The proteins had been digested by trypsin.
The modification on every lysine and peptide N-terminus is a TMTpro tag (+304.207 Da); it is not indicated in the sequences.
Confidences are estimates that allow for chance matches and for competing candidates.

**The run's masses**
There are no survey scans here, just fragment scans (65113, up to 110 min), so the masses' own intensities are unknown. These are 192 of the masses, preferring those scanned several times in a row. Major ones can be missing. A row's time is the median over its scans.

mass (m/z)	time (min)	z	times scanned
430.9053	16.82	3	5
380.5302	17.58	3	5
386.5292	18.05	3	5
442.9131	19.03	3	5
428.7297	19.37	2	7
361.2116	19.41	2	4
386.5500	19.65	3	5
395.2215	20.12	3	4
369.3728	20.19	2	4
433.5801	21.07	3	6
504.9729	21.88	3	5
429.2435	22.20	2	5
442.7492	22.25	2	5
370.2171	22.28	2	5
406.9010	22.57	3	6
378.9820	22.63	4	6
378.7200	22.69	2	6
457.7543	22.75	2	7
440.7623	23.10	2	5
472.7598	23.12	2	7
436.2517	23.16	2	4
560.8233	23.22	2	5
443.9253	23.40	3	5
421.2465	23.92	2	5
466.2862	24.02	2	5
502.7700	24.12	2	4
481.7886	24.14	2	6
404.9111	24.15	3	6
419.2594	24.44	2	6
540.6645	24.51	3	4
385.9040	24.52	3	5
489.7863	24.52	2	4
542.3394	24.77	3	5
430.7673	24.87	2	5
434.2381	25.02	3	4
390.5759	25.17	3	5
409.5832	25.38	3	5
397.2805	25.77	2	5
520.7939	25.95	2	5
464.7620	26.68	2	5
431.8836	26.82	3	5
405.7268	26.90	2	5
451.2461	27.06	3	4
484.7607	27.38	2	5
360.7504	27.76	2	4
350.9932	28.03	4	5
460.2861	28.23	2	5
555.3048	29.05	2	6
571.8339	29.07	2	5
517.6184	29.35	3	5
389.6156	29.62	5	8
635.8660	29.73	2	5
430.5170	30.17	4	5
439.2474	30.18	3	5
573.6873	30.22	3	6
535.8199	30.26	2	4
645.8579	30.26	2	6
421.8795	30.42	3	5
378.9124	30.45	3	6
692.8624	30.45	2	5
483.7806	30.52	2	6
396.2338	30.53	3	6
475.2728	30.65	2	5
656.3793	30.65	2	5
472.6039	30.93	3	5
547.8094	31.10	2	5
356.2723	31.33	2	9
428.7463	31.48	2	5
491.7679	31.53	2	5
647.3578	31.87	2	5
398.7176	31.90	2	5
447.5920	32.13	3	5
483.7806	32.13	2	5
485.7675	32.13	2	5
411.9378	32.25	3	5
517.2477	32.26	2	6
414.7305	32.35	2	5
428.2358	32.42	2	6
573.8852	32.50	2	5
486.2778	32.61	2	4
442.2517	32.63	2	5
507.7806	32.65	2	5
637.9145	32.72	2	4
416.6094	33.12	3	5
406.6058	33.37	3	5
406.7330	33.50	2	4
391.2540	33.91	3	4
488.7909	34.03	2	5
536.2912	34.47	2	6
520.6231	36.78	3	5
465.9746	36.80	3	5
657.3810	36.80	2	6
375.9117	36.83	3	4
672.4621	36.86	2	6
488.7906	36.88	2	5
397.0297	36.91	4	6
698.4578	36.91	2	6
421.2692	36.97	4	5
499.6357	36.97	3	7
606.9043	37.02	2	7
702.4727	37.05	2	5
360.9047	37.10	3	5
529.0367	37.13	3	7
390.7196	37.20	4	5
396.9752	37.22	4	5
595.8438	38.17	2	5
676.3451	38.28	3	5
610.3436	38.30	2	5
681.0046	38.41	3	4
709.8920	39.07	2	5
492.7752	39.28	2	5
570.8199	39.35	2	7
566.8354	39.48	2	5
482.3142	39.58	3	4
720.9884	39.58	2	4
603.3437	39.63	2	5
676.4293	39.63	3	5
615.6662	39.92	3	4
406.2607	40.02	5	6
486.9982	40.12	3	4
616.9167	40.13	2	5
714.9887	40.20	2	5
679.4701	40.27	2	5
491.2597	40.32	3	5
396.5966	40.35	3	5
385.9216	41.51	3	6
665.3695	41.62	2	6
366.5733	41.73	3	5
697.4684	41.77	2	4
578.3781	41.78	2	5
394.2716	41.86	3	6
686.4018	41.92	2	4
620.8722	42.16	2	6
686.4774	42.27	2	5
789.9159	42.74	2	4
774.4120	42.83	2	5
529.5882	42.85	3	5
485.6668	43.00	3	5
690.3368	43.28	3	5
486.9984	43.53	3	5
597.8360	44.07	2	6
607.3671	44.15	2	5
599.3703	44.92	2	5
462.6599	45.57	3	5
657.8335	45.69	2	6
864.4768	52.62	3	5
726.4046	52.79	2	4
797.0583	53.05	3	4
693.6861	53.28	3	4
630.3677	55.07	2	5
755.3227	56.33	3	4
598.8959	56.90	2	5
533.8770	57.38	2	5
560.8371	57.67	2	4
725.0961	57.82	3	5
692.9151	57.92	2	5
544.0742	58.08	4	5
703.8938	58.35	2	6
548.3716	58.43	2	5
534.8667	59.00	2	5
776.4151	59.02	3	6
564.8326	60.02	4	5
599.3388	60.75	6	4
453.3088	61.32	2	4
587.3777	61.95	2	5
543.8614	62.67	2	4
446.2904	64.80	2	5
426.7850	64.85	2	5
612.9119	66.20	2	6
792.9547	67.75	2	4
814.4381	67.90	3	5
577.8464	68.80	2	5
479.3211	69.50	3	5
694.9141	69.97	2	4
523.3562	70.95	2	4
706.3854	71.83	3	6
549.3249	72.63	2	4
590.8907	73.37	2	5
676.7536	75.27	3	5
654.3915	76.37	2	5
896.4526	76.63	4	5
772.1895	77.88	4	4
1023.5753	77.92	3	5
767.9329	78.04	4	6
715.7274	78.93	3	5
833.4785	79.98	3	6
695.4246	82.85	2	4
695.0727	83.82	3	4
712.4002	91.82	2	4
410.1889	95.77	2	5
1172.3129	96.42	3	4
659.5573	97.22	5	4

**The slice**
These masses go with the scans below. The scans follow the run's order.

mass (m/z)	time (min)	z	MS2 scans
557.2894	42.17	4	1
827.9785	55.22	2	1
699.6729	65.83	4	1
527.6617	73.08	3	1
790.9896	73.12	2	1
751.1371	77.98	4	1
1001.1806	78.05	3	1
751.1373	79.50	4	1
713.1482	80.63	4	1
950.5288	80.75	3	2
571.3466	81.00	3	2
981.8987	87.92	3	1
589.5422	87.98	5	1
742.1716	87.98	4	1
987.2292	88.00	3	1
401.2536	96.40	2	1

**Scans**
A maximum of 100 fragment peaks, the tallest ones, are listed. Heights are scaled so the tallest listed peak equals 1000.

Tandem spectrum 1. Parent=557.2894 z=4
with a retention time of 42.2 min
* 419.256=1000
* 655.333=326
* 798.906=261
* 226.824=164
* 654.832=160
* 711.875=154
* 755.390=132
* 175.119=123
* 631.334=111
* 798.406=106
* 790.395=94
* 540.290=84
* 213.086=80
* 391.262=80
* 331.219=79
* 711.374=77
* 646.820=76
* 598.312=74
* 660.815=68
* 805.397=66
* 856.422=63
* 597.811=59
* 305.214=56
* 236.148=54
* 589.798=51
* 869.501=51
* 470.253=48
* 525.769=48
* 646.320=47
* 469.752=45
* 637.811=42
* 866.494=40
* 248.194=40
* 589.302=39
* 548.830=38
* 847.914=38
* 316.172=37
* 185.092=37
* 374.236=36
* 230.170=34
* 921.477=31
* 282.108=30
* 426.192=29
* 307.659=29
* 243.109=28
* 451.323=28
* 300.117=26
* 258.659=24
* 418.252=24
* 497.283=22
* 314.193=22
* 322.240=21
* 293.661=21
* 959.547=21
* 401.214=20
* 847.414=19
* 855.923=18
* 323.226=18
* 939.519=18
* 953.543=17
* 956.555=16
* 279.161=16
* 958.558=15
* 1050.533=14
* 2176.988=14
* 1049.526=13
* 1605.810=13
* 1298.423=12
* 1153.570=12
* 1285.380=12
Sequence: NPDSSLNQQHMLPERR
Probability correct: 99%
Fragment ions: b1 (419.256), y10^2 (654.832), y1 (175.119), b3 (631.334), y13^2 (798.406), y4-NH3 (540.290), int PD (213.086), a1 (391.262), y2 (331.219), y11^2 (711.374), y9^2 isotope (598.312), b5 (805.397), y9^2 (597.811), intact tag (305.214), y7^2 isotope (470.253), y10-NH3^2 (646.320), y7^2 (469.752), y9-NH3^2 (589.302), y14-NH3^2 isotope (847.914), int PD-CO (185.092), y7-NH3 (921.477), int PDS-H2O (282.108), int NQ (243.109), int PDS (300.117), y2-NH3 (314.193), y14-NH3^2 (847.414), y14^2 (855.923), y4^2 (279.161), y8-NH3 isotope (1050.533), y8-NH3 (1049.526)

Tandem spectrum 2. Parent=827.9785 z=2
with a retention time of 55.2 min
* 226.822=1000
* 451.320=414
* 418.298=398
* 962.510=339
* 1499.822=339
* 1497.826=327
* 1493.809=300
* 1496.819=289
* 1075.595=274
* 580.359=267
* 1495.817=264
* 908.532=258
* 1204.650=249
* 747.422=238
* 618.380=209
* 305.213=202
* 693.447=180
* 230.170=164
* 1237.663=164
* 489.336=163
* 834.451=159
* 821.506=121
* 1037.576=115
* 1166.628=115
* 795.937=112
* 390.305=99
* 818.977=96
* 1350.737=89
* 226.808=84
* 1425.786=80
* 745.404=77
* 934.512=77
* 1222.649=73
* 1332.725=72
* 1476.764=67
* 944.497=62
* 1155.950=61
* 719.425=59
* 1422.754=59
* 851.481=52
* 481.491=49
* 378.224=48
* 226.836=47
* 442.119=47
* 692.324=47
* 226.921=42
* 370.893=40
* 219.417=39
Sequence: LAEESQIEK
Probability correct: 99%
Fragment ions: y1 (451.320), b1 (418.298), b6 (962.510), b7 (1075.595), y2 (580.359), y5 (908.532), b8 (1204.650), b4 (747.422), b3 (618.380), intact tag (305.213), y3 (693.447), y8 (1237.663), b2 (489.336), b5 (834.451), y4 (821.506), y6 (1037.576), y7 (1166.628), a1 (390.305), precursor-H2O^2 (818.977), a6 (934.512), b6-H2O (944.497), a4 (719.425)

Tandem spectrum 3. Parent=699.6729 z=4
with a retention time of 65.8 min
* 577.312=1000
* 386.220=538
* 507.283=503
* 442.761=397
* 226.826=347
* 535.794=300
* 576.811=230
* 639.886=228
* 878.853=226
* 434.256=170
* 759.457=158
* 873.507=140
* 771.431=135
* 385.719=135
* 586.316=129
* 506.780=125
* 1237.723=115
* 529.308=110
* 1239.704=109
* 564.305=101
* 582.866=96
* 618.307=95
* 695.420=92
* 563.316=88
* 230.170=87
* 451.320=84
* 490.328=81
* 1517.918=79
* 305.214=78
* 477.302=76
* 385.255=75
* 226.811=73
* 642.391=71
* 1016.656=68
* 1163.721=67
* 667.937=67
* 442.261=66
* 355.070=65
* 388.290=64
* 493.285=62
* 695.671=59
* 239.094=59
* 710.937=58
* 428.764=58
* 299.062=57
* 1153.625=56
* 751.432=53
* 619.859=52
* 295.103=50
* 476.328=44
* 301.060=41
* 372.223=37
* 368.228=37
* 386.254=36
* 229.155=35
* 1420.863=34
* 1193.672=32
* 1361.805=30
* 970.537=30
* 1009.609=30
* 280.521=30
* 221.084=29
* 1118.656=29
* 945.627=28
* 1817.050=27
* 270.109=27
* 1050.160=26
Sequence: EKLANNPGSIFAQKPIR
Probability correct: 99%
Fragment ions: b6^2 (639.886), b1 (434.256), y11^2 (759.457), y13^2 (873.507), b5^2 (582.866), precursor-NH3^4 (695.420), b3^2 (490.328), y11 (1517.918), intact tag (305.214), y3 (385.255), y6 (1016.656), y7 (1163.721), precursor-NH3^4 isotope (695.671), y10^2 (710.937), b9-H2O^2 (751.432), y3-NH3 (368.228), y10 (1420.863), y5 (945.627), y14 (1817.050)

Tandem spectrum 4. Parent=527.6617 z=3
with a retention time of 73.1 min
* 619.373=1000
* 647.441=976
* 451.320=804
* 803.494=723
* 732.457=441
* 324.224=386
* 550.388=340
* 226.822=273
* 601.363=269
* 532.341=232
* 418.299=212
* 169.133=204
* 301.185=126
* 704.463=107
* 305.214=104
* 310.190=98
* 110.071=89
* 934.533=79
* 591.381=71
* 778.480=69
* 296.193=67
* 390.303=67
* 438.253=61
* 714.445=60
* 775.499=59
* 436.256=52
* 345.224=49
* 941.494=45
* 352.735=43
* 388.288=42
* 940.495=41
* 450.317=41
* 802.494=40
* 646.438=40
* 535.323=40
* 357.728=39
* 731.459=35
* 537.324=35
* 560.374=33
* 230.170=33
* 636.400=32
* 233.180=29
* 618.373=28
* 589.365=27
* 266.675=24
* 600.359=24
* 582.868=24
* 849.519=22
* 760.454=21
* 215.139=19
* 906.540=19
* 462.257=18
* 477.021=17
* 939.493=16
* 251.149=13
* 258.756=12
Sequence: INSLAMPVK
Probability correct: 99%
Fragment ions: b3 (619.373), y3 (647.441), y1 (451.320), b5 (803.494), b4 (732.457), y3^2 (324.224), y2 (550.388), b3-H2O (601.363), b2 (532.341), b1 (418.299), a4 (704.463), intact tag (305.214), b6 (934.533), a3 (591.381), y4 (778.480), a1 (390.303), b4-H2O (714.445), a5 (775.499), y5 (849.519), a6 (906.540)

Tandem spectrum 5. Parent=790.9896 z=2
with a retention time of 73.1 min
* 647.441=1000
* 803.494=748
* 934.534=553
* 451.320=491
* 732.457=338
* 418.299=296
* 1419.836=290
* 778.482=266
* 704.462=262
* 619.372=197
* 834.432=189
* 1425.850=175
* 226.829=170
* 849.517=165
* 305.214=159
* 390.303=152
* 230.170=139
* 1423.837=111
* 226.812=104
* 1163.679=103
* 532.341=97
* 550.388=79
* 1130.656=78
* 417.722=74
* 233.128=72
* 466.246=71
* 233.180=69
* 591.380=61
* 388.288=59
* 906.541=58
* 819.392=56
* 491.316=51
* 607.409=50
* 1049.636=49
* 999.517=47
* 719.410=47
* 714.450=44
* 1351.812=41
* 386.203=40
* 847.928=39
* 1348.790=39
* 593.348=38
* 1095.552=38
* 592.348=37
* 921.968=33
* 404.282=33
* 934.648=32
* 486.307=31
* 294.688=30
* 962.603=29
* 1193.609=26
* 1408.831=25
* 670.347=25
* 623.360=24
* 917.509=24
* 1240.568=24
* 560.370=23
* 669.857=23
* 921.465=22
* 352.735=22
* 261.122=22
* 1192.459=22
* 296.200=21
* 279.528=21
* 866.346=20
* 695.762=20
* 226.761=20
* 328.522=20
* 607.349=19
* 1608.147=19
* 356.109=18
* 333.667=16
The same neutral mass as scan 4, at another charge and at about the same time. Recurring here: that scan's b4, b5, b6, y1, y2, y3, y4 and y5.
Sequence: INSLAMPVK
Probability correct: 99%
Fragment ions: y3 (647.441), b5 (803.494), b6 (934.534), y1 (451.320), b4 (732.457), b1 (418.299), y4 (778.482), a4 (704.462), b3 (619.372), y5 (849.517), intact tag (305.214), a1 (390.303), y8 (1163.679), b2 (532.341), y2 (550.388), b8 (1130.656), a3 (591.380), a6 (906.541), y7 (1049.636), b4-H2O (714.450), int NSLA (386.203), y6 (962.603), b6-NH3 (917.509)

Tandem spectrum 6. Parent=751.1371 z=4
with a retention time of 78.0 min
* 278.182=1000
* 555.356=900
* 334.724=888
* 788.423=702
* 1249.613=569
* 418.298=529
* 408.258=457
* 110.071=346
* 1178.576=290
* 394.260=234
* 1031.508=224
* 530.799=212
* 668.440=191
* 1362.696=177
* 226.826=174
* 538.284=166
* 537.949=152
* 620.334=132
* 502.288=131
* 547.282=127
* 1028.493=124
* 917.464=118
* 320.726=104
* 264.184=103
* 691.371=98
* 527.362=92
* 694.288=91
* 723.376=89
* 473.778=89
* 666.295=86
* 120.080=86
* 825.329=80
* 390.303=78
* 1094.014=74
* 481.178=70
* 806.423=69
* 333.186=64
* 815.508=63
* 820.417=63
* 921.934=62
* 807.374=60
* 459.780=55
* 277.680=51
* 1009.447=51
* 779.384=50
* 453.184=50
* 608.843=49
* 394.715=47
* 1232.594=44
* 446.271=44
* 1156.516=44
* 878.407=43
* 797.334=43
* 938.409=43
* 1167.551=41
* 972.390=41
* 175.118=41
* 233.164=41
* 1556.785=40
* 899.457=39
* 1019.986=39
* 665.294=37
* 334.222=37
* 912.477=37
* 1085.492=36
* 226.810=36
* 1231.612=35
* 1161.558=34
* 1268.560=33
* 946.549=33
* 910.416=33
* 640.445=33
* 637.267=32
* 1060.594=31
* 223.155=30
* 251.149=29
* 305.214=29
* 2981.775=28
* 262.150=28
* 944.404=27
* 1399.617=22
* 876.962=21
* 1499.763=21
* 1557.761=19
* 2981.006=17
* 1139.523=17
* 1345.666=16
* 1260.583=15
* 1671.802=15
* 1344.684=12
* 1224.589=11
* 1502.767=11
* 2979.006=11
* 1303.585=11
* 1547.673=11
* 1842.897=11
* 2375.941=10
Sequence: IHLFMGGVGNDGHIAFNEPASSLASR
Probability correct: 99%
Fragment ions: b2^2 (278.182), b2 (555.356), b3^2 (334.724), y8 (788.423), y12 (1249.613), b1 (418.298), b4^2 (408.258), immonium H (110.071), y11 (1178.576), y10 (1031.508), b7^2 (530.799), b3 (668.440), y13 (1362.696), y6 (620.334), b6^2 (502.288), b13^3 (547.282), y21^2 (1028.493), y9 (917.464), y7 (691.371), a2 (527.362), b11^2 (723.376), b5^2 (473.778), immonium F (120.080), a1 (390.303), y22^2 (1094.014), y3 (333.186), b4 (815.508), b13^2 (820.417), y18^2 (921.934), b9^2 (608.843), y8^2 (394.715), y12-NH3 (1232.594), y4 (446.271), y23^2 (1167.551), y1 (175.118), y15 (1556.785), y9-H2O (899.457), y21-NH3^2 (1019.986), b15^2 (912.477), y22-NH3^2 (1085.492), y12-H2O (1231.612), y11-NH3 (1161.558), b5 (946.549), a3 (640.445), b7 (1060.594), int HL-CO (223.155), int HL (251.149), intact tag (305.214), y2 (262.150), b14^2 (876.962), y14 (1499.763), y13-NH3 (1345.666), y16 (1671.802), y13-H2O (1344.684), b12 (1502.767)

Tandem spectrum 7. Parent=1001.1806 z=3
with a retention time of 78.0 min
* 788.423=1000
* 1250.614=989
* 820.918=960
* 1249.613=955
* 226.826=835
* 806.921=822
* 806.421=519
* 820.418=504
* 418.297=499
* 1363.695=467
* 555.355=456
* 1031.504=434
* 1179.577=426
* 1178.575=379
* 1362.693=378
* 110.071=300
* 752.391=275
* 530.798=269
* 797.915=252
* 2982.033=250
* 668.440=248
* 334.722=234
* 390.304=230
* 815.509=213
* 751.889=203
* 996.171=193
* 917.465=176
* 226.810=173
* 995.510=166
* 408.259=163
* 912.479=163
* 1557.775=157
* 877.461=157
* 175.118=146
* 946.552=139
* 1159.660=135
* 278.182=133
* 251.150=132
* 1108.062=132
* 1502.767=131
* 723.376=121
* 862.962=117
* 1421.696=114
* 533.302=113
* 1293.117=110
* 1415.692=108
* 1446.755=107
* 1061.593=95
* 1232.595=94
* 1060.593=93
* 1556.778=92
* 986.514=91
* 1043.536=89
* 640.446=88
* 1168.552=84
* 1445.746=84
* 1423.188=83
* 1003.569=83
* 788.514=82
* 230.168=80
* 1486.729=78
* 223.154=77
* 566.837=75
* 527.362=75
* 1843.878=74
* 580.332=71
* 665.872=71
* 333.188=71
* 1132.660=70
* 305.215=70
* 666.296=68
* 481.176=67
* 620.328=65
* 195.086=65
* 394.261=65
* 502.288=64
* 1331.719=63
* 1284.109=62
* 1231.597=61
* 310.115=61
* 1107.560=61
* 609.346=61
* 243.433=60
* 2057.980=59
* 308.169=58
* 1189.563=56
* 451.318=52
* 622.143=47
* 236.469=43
The same neutral mass as scan 6, in a different charge state and at about the same time. Recurring here: scan 6's y6, y8, y9, y10, y11, y12, y13 and y15.
Sequence: IHLFMGGVGNDGHIAFNEPASSLASR
Probability correct: 99%
Fragment ions: y8 (788.423), y12 isotope (1250.614), b13^2 isotope (820.918), y12 (1249.613), b13^2 (820.418), b1 (418.297), y13 isotope (1363.695), b2 (555.355), y10 (1031.504), y11 isotope (1179.577), y11 (1178.575), y13 (1362.693), immonium H (110.071), b12^2 isotope (752.391), b7^2 (530.798), b3 (668.440), b3^2 (334.722), a1 (390.304), b4 (815.509), b12^2 (751.889), y9 (917.465), precursor-NH3^3 (995.510), b4^2 (408.259), b15^2 (912.479), y15 isotope (1557.775), y1 (175.118), b5 (946.552), b8 (1159.660), b2^2 (278.182), int HL (251.150), b18^2 isotope (1108.062), b12 (1502.767), b11^2 (723.376), y5 (533.302), b11 isotope (1446.755), b7 isotope (1061.593), y12-NH3 (1232.595), b7 (1060.593), y15 (1556.778), a3 (640.446), b11 (1445.746), b6 (1003.569), int HL-CO (223.154), a2 (527.362), b8^2 (580.332), b10^2 (665.872), y3 (333.188), intact tag (305.215), y6 (620.328), int GH (195.086), b6^2 (502.288), y25-NH3^2 (1284.109), y12-H2O (1231.597), int DGH (310.115), b18^2 (1107.560), int GHI (308.169)

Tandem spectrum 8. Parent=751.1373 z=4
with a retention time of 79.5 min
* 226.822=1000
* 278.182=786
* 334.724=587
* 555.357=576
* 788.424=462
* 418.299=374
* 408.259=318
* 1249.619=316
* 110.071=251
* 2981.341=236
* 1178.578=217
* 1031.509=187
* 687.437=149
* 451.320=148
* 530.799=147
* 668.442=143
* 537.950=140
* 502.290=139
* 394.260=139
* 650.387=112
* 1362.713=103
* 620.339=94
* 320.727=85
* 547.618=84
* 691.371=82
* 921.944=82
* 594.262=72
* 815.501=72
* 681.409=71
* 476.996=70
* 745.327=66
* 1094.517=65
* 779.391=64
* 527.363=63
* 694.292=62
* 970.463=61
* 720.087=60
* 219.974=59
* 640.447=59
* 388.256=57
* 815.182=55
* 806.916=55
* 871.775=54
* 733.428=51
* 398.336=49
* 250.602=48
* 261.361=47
Same neutral mass as scan 7, in a different charge state. Recurring here: that scan's b6^2, b7^2, y6, y8, y10, y11, y12 and y13.
Sequence: IHLFMGGVGNDGHIAFNEPASSLASR
Probability correct: 99%
Fragment ions: b2^2 (278.182), b3^2 (334.724), b2 (555.357), y8 (788.424), b1 (418.299), b4^2 (408.259), y12 (1249.619), immonium H (110.071), y11 (1178.578), y10 (1031.509), b7^2 (530.799), b3 (668.442), b6^2 (502.290), y13 (1362.713), y6 (620.339), y7 (691.371), y18^2 (921.944), b4 (815.501), a2 (527.363), a3 (640.447)

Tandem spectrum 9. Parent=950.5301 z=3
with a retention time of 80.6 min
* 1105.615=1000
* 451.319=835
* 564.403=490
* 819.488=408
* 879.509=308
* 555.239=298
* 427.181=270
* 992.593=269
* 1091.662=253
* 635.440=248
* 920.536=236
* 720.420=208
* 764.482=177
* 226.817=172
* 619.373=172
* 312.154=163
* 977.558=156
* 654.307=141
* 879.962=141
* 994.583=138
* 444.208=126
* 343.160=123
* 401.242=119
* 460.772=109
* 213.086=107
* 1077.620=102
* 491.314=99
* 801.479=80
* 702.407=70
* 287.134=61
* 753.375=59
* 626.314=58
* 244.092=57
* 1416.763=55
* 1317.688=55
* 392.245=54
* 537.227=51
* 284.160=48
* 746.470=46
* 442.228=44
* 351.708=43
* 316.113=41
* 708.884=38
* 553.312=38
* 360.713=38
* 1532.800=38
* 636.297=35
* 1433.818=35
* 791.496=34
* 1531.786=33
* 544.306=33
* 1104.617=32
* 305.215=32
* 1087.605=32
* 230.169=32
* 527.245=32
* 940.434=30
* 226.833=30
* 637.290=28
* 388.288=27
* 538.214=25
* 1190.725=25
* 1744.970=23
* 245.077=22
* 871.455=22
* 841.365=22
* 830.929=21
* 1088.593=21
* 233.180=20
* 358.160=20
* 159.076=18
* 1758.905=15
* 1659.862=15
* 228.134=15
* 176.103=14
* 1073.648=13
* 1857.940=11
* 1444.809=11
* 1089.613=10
Sequence: SVQTVTGQPDVDQVVLDEAIK
Probability correct: 99%
Fragment ions: b8 (1105.615), y1 (451.319), y2 (564.403), b5 (819.488), y5 (879.509), int PDVDQ (555.239), int PDVD (427.181), y6 (992.593), y7 (1091.662), y3 (635.440), b6 (920.536), b4 (720.420), y4 (764.482), b3 (619.373), int PDV (312.154), b7 (977.558), int PDVDQV (654.307), int VDQ (343.160), int PD (213.086), a8 (1077.620), b2 (491.314), b5-H2O (801.479), b4-H2O (702.407), int TGQ (287.134), int DQ (244.092), b11 (1416.763), b10 (1317.688), b1 (392.245), y4-H2O (746.470), int VDQV (442.228), int DEA (316.113), b12 isotope (1532.800), y10 (1433.818), a5 (791.496), b12 (1531.786), intact tag (305.215), b8-H2O (1087.605), y8 (1190.725), y13 (1744.970), int DE (245.077), b8-NH3 (1088.593), int LDE (358.160), int TG (159.076), b14 (1758.905), b13 (1659.862), int VQ (228.134), y7-H2O (1073.648)

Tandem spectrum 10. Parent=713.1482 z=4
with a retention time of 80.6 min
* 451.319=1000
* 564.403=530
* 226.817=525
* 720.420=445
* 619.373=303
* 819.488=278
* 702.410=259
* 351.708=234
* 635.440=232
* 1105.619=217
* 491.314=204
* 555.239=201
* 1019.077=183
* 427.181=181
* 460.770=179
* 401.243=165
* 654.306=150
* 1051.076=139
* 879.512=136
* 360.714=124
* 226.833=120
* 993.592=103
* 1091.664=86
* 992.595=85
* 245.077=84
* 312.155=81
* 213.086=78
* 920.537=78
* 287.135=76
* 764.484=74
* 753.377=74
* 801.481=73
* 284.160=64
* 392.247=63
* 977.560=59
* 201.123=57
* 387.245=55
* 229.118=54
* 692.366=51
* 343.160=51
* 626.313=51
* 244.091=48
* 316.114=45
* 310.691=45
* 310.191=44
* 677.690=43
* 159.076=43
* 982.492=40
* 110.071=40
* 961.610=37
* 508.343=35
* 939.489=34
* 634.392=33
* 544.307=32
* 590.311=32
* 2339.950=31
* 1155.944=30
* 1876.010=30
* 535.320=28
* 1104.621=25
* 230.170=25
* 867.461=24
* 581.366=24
Same neutral mass as scan 9, at another charge and at about the same time. The peaks in common include that scan's b8, y1, y2, y3, y4, y5, y6 and y7.
Sequence: SVQTVTGQPDVDQVVLDEAIK
Probability correct: 99%
Fragment ions: y1 (451.319), y2 (564.403), b4 (720.420), b3 (619.373), b5 (819.488), b4-H2O (702.410), y3 (635.440), b8 (1105.619), b2 (491.314), int PDVDQ (555.239), int PDVD (427.181), int PDVDQV (654.306), y5 (879.512), y6 isotope (993.592), y7 (1091.664), y6 (992.595), int DE (245.077), int PDV (312.155), int PD (213.086), b6 (920.537), int TGQ (287.135), y4 (764.484), b5-H2O (801.481), b1 (392.247), b7 (977.560), int TV (201.123), int LD (229.118), int VDQ (343.160), int DQ (244.091), int DEA (316.114), int TG (159.076)

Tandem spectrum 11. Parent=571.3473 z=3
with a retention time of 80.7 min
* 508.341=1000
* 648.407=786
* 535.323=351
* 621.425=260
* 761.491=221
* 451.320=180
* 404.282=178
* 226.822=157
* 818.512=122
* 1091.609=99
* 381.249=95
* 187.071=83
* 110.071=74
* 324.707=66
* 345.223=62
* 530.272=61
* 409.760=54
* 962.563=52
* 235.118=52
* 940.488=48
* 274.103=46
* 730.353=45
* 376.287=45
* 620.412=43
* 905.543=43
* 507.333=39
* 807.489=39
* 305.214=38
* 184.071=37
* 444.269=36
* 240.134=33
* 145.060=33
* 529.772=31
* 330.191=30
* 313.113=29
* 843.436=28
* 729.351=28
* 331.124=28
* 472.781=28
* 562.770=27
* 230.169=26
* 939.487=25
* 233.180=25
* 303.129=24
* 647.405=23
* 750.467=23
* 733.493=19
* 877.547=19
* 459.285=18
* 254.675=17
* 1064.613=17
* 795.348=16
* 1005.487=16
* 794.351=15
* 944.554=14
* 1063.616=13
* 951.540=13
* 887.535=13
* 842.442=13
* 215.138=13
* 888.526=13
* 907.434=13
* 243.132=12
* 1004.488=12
Sequence: VMLLGSGELGK
Probability correct: 99%
Fragment ions: y2 (508.341), b3 (648.407), b2 (535.323), y3 (621.425), b4 (761.491), y1 (451.320), b1 (404.282), b5 (818.512), b8 (1091.609), int GE (187.071), b7 (962.563), int SGE (274.103), a1 (376.287), a3 (620.412), b6 (905.543), a2 (507.333), y5 (807.489), intact tag (305.214), int GS (145.060), int GSGE (331.124), y4 (750.467), a4 (733.493), a6 (877.547), y2^2 (254.675), a8 isotope (1064.613), b7-H2O (944.554), a8 (1063.616), y7 (951.540), b6-H2O (887.535), int EL-CO (215.138), int EL (243.132)

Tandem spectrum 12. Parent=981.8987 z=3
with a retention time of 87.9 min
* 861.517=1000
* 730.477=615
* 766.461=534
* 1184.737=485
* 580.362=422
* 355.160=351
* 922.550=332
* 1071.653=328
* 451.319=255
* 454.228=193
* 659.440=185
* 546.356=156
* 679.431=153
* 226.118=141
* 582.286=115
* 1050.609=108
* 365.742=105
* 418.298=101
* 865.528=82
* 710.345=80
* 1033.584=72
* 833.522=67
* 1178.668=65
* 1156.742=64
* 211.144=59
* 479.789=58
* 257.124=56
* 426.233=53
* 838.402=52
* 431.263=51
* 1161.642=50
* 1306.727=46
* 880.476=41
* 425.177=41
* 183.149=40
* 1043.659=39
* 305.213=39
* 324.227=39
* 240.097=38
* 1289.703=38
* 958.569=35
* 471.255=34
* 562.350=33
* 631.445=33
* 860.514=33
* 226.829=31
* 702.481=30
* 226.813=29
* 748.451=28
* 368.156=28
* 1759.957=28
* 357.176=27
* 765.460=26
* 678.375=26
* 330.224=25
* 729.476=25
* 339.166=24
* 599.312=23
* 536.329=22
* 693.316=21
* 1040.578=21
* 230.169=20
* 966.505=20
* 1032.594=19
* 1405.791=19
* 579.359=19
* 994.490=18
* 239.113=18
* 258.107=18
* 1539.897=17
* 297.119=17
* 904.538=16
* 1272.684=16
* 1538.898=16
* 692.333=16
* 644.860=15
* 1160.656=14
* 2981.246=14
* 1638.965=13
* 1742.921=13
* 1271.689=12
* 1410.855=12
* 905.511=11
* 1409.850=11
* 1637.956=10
Sequence: LQLAMPLLPQEVQQQGVSVEK
Probability correct: 99%
Fragment ions: b5 (861.517), b4 (730.477), y4 (766.461), b8 (1184.737), y2 (580.362), int PQE (355.160), y6 (922.550), b7 (1071.653), y1 (451.319), int PQEV (454.228), b3 (659.440), b2 (546.356), y3 (679.431), int PQ (226.118), int PQEVQ (582.286), y7 (1050.609), b1 (418.298), y5 (865.528), int PQEVQQ (710.345), y7-NH3 (1033.584), a5 (833.522), y8 (1178.668), a8 (1156.742), int PL (211.144), int QQ (257.124), y8-NH3 (1161.642), y9 (1306.727), y13^2 (880.476), int PL-CO (183.149), a7 (1043.659), intact tag (305.213), int PLL (324.227), int QE-H2O (240.097), y9-NH3 (1289.703), b6 (958.569), y2-H2O (562.350), a3 (631.445), a4 (702.481), y4-H2O (748.451), y13 (1759.957), int QEV (357.176), int QEV-H2O (339.166), y7-H2O (1032.594), y10 (1405.791), int QE (258.107), b11 isotope (1539.897), y6-H2O (904.538), b11 (1538.898), y9-H2O^2 (644.860), y8-H2O (1160.656), b12 isotope (1638.965), y13-NH3 (1742.921), b10 isotope (1410.855), b10 (1409.850), b12 (1637.956)

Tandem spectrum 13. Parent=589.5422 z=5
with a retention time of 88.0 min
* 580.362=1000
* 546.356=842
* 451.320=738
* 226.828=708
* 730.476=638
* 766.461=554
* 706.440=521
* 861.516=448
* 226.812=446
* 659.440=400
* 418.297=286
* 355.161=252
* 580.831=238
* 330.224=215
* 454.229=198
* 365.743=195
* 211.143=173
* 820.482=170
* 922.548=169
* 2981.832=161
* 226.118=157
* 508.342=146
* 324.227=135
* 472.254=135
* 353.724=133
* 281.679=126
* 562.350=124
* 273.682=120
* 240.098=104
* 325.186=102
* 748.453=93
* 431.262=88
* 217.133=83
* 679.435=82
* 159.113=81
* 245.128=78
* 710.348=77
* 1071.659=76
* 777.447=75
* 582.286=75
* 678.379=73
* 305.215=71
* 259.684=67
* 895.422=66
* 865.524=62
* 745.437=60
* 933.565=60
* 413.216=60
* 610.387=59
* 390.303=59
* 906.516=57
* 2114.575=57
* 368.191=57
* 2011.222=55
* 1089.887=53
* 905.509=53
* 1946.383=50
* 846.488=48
Same neutral mass as scan 12, at another charge and at about the same time. Shared peaks include scan 12's b5, b7, y1, y2, y3, y4, y5 and y6.
Sequence: LQLAMPLLPQEVQQQGVSVEK
Probability correct: 99%
Fragment ions: y2 (580.362), b2 (546.356), y1 (451.320), b4 (730.476), y4 (766.461), b5 (861.516), b3 (659.440), b1 (418.297), int PQE (355.161), y8-H2O^2 (580.831), int PQEV (454.229), int PL (211.143), y6 (922.548), int PQ (226.118), int PLL (324.227), y2-H2O^2 (281.679), y2-H2O (562.350), y4-H2O (748.453), y3 (679.435), int PQEVQQ (710.348), b7 (1071.659), int PQEVQ (582.286), int PLLPQE (678.379), intact tag (305.215), y5 (865.524), int QQGV (413.216), a1 (390.303)

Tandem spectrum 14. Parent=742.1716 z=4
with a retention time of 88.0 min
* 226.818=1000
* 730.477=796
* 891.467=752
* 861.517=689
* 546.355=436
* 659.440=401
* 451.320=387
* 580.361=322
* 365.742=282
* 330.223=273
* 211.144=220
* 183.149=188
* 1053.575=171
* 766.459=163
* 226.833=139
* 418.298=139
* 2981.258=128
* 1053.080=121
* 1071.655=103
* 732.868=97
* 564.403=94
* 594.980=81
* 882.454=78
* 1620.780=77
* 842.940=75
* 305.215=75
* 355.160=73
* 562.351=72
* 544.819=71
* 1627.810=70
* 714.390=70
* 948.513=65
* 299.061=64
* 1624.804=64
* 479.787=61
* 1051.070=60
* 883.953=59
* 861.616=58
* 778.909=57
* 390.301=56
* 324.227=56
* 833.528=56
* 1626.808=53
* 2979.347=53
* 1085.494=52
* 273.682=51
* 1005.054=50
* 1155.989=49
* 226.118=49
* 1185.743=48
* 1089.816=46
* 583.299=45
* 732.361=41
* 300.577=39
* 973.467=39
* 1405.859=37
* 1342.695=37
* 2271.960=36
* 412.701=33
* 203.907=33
Relative to scan 13, the neutral mass is about 21.98 Da heavier. Recurring here: scan 13's b2, b3, b4, b5, b7, y1, y2 and y4.
Sequence: LQLAMPLLPQEVQQQGVSVEK plus a sodium ion in place of a proton (+21.982 Da), site not determined
Probability correct: 90%
Fragment ions: b4 (730.477), y13^2 (891.467), b5 (861.517), b2 (546.355), b3 (659.440), y1 (451.320), y2 (580.361), int PL (211.144), int PL-CO (183.149), y16^2 isotope (1053.575), y4 (766.459), b1 (418.298), y16^2 (1053.080), b7 (1071.655), y13-H2O^2 (882.454), y12^2 (842.940), intact tag (305.215), y2-H2O (562.351), y11^2 (778.909), a1 (390.301), int PLL (324.227), int PQ (226.118)

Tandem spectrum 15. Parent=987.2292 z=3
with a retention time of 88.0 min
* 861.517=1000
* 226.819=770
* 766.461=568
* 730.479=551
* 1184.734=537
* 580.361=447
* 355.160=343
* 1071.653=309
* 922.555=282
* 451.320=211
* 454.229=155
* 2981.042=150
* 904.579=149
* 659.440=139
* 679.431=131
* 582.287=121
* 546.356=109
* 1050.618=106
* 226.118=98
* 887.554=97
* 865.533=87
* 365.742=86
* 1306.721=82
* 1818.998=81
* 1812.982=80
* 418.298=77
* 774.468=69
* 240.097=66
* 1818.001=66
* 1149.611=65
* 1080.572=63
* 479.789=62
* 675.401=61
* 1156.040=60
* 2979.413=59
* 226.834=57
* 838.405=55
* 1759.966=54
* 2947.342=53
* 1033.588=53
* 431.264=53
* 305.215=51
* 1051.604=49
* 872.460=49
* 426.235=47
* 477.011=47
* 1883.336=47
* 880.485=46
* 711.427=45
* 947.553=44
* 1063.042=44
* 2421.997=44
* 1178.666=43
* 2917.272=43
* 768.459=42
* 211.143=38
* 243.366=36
Relative to scan 13, the neutral mass is about 15.99 Da heavier. Shared peaks include that scan's b5, b7, y1, y2, y3, y4, y5 and y6.
Sequence: LQLAMPLLP[+15.9949]QEVQQQGVSVEK
Probability correct: 99%
Fragment ions: b5 (861.517), y4 (766.461), b4 (730.479), b8 (1184.734), y2 (580.361), b7 (1071.653), y6 (922.555), y1 (451.320), b3 (659.440), y3 (679.431), b2 (546.356), y7 (1050.618), y5 (865.533), y9 (1306.721), b1 (418.298), y7-NH3 (1033.588), intact tag (305.215), y8 (1178.666), int PL (211.143)

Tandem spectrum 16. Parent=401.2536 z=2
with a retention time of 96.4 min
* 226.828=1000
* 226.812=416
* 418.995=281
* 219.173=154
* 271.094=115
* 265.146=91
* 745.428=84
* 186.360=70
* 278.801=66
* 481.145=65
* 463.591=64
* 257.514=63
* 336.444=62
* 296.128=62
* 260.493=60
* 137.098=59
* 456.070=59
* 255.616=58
Sequence: no confident match

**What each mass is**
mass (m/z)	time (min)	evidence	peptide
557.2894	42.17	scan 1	NPDSSLNQQHMLPERR
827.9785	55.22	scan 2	LAEESQIEK
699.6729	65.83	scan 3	EKLANNPGSIFAQKPIR
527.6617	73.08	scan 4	INSLAMPVK
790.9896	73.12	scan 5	INSLAMPVK
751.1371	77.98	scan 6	IHLFMGGVGNDGHIAFNEPASSLASR
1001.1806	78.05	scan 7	IHLFMGGVGNDGHIAFNEPASSLASR
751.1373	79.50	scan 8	IHLFMGGVGNDGHIAFNEPASSLASR
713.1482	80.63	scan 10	SVQTVTGQPDVDQVVLDEAIK
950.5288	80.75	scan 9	SVQTVTGQPDVDQVVLDEAIK
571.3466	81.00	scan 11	VMLLGSGELGK
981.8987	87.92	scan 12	LQLAMPLLPQEVQQQGVSVEK
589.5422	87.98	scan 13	LQLAMPLLPQEVQQQGVSVEK
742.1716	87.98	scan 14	LQLAMPLLPQEVQQQGVSVEK + a sodium ion in place of a proton (+21.982 Da) (site open)
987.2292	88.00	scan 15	LQLAMPLLP[+15.9949]QEVQQQGVSVEK
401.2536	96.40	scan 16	not assigned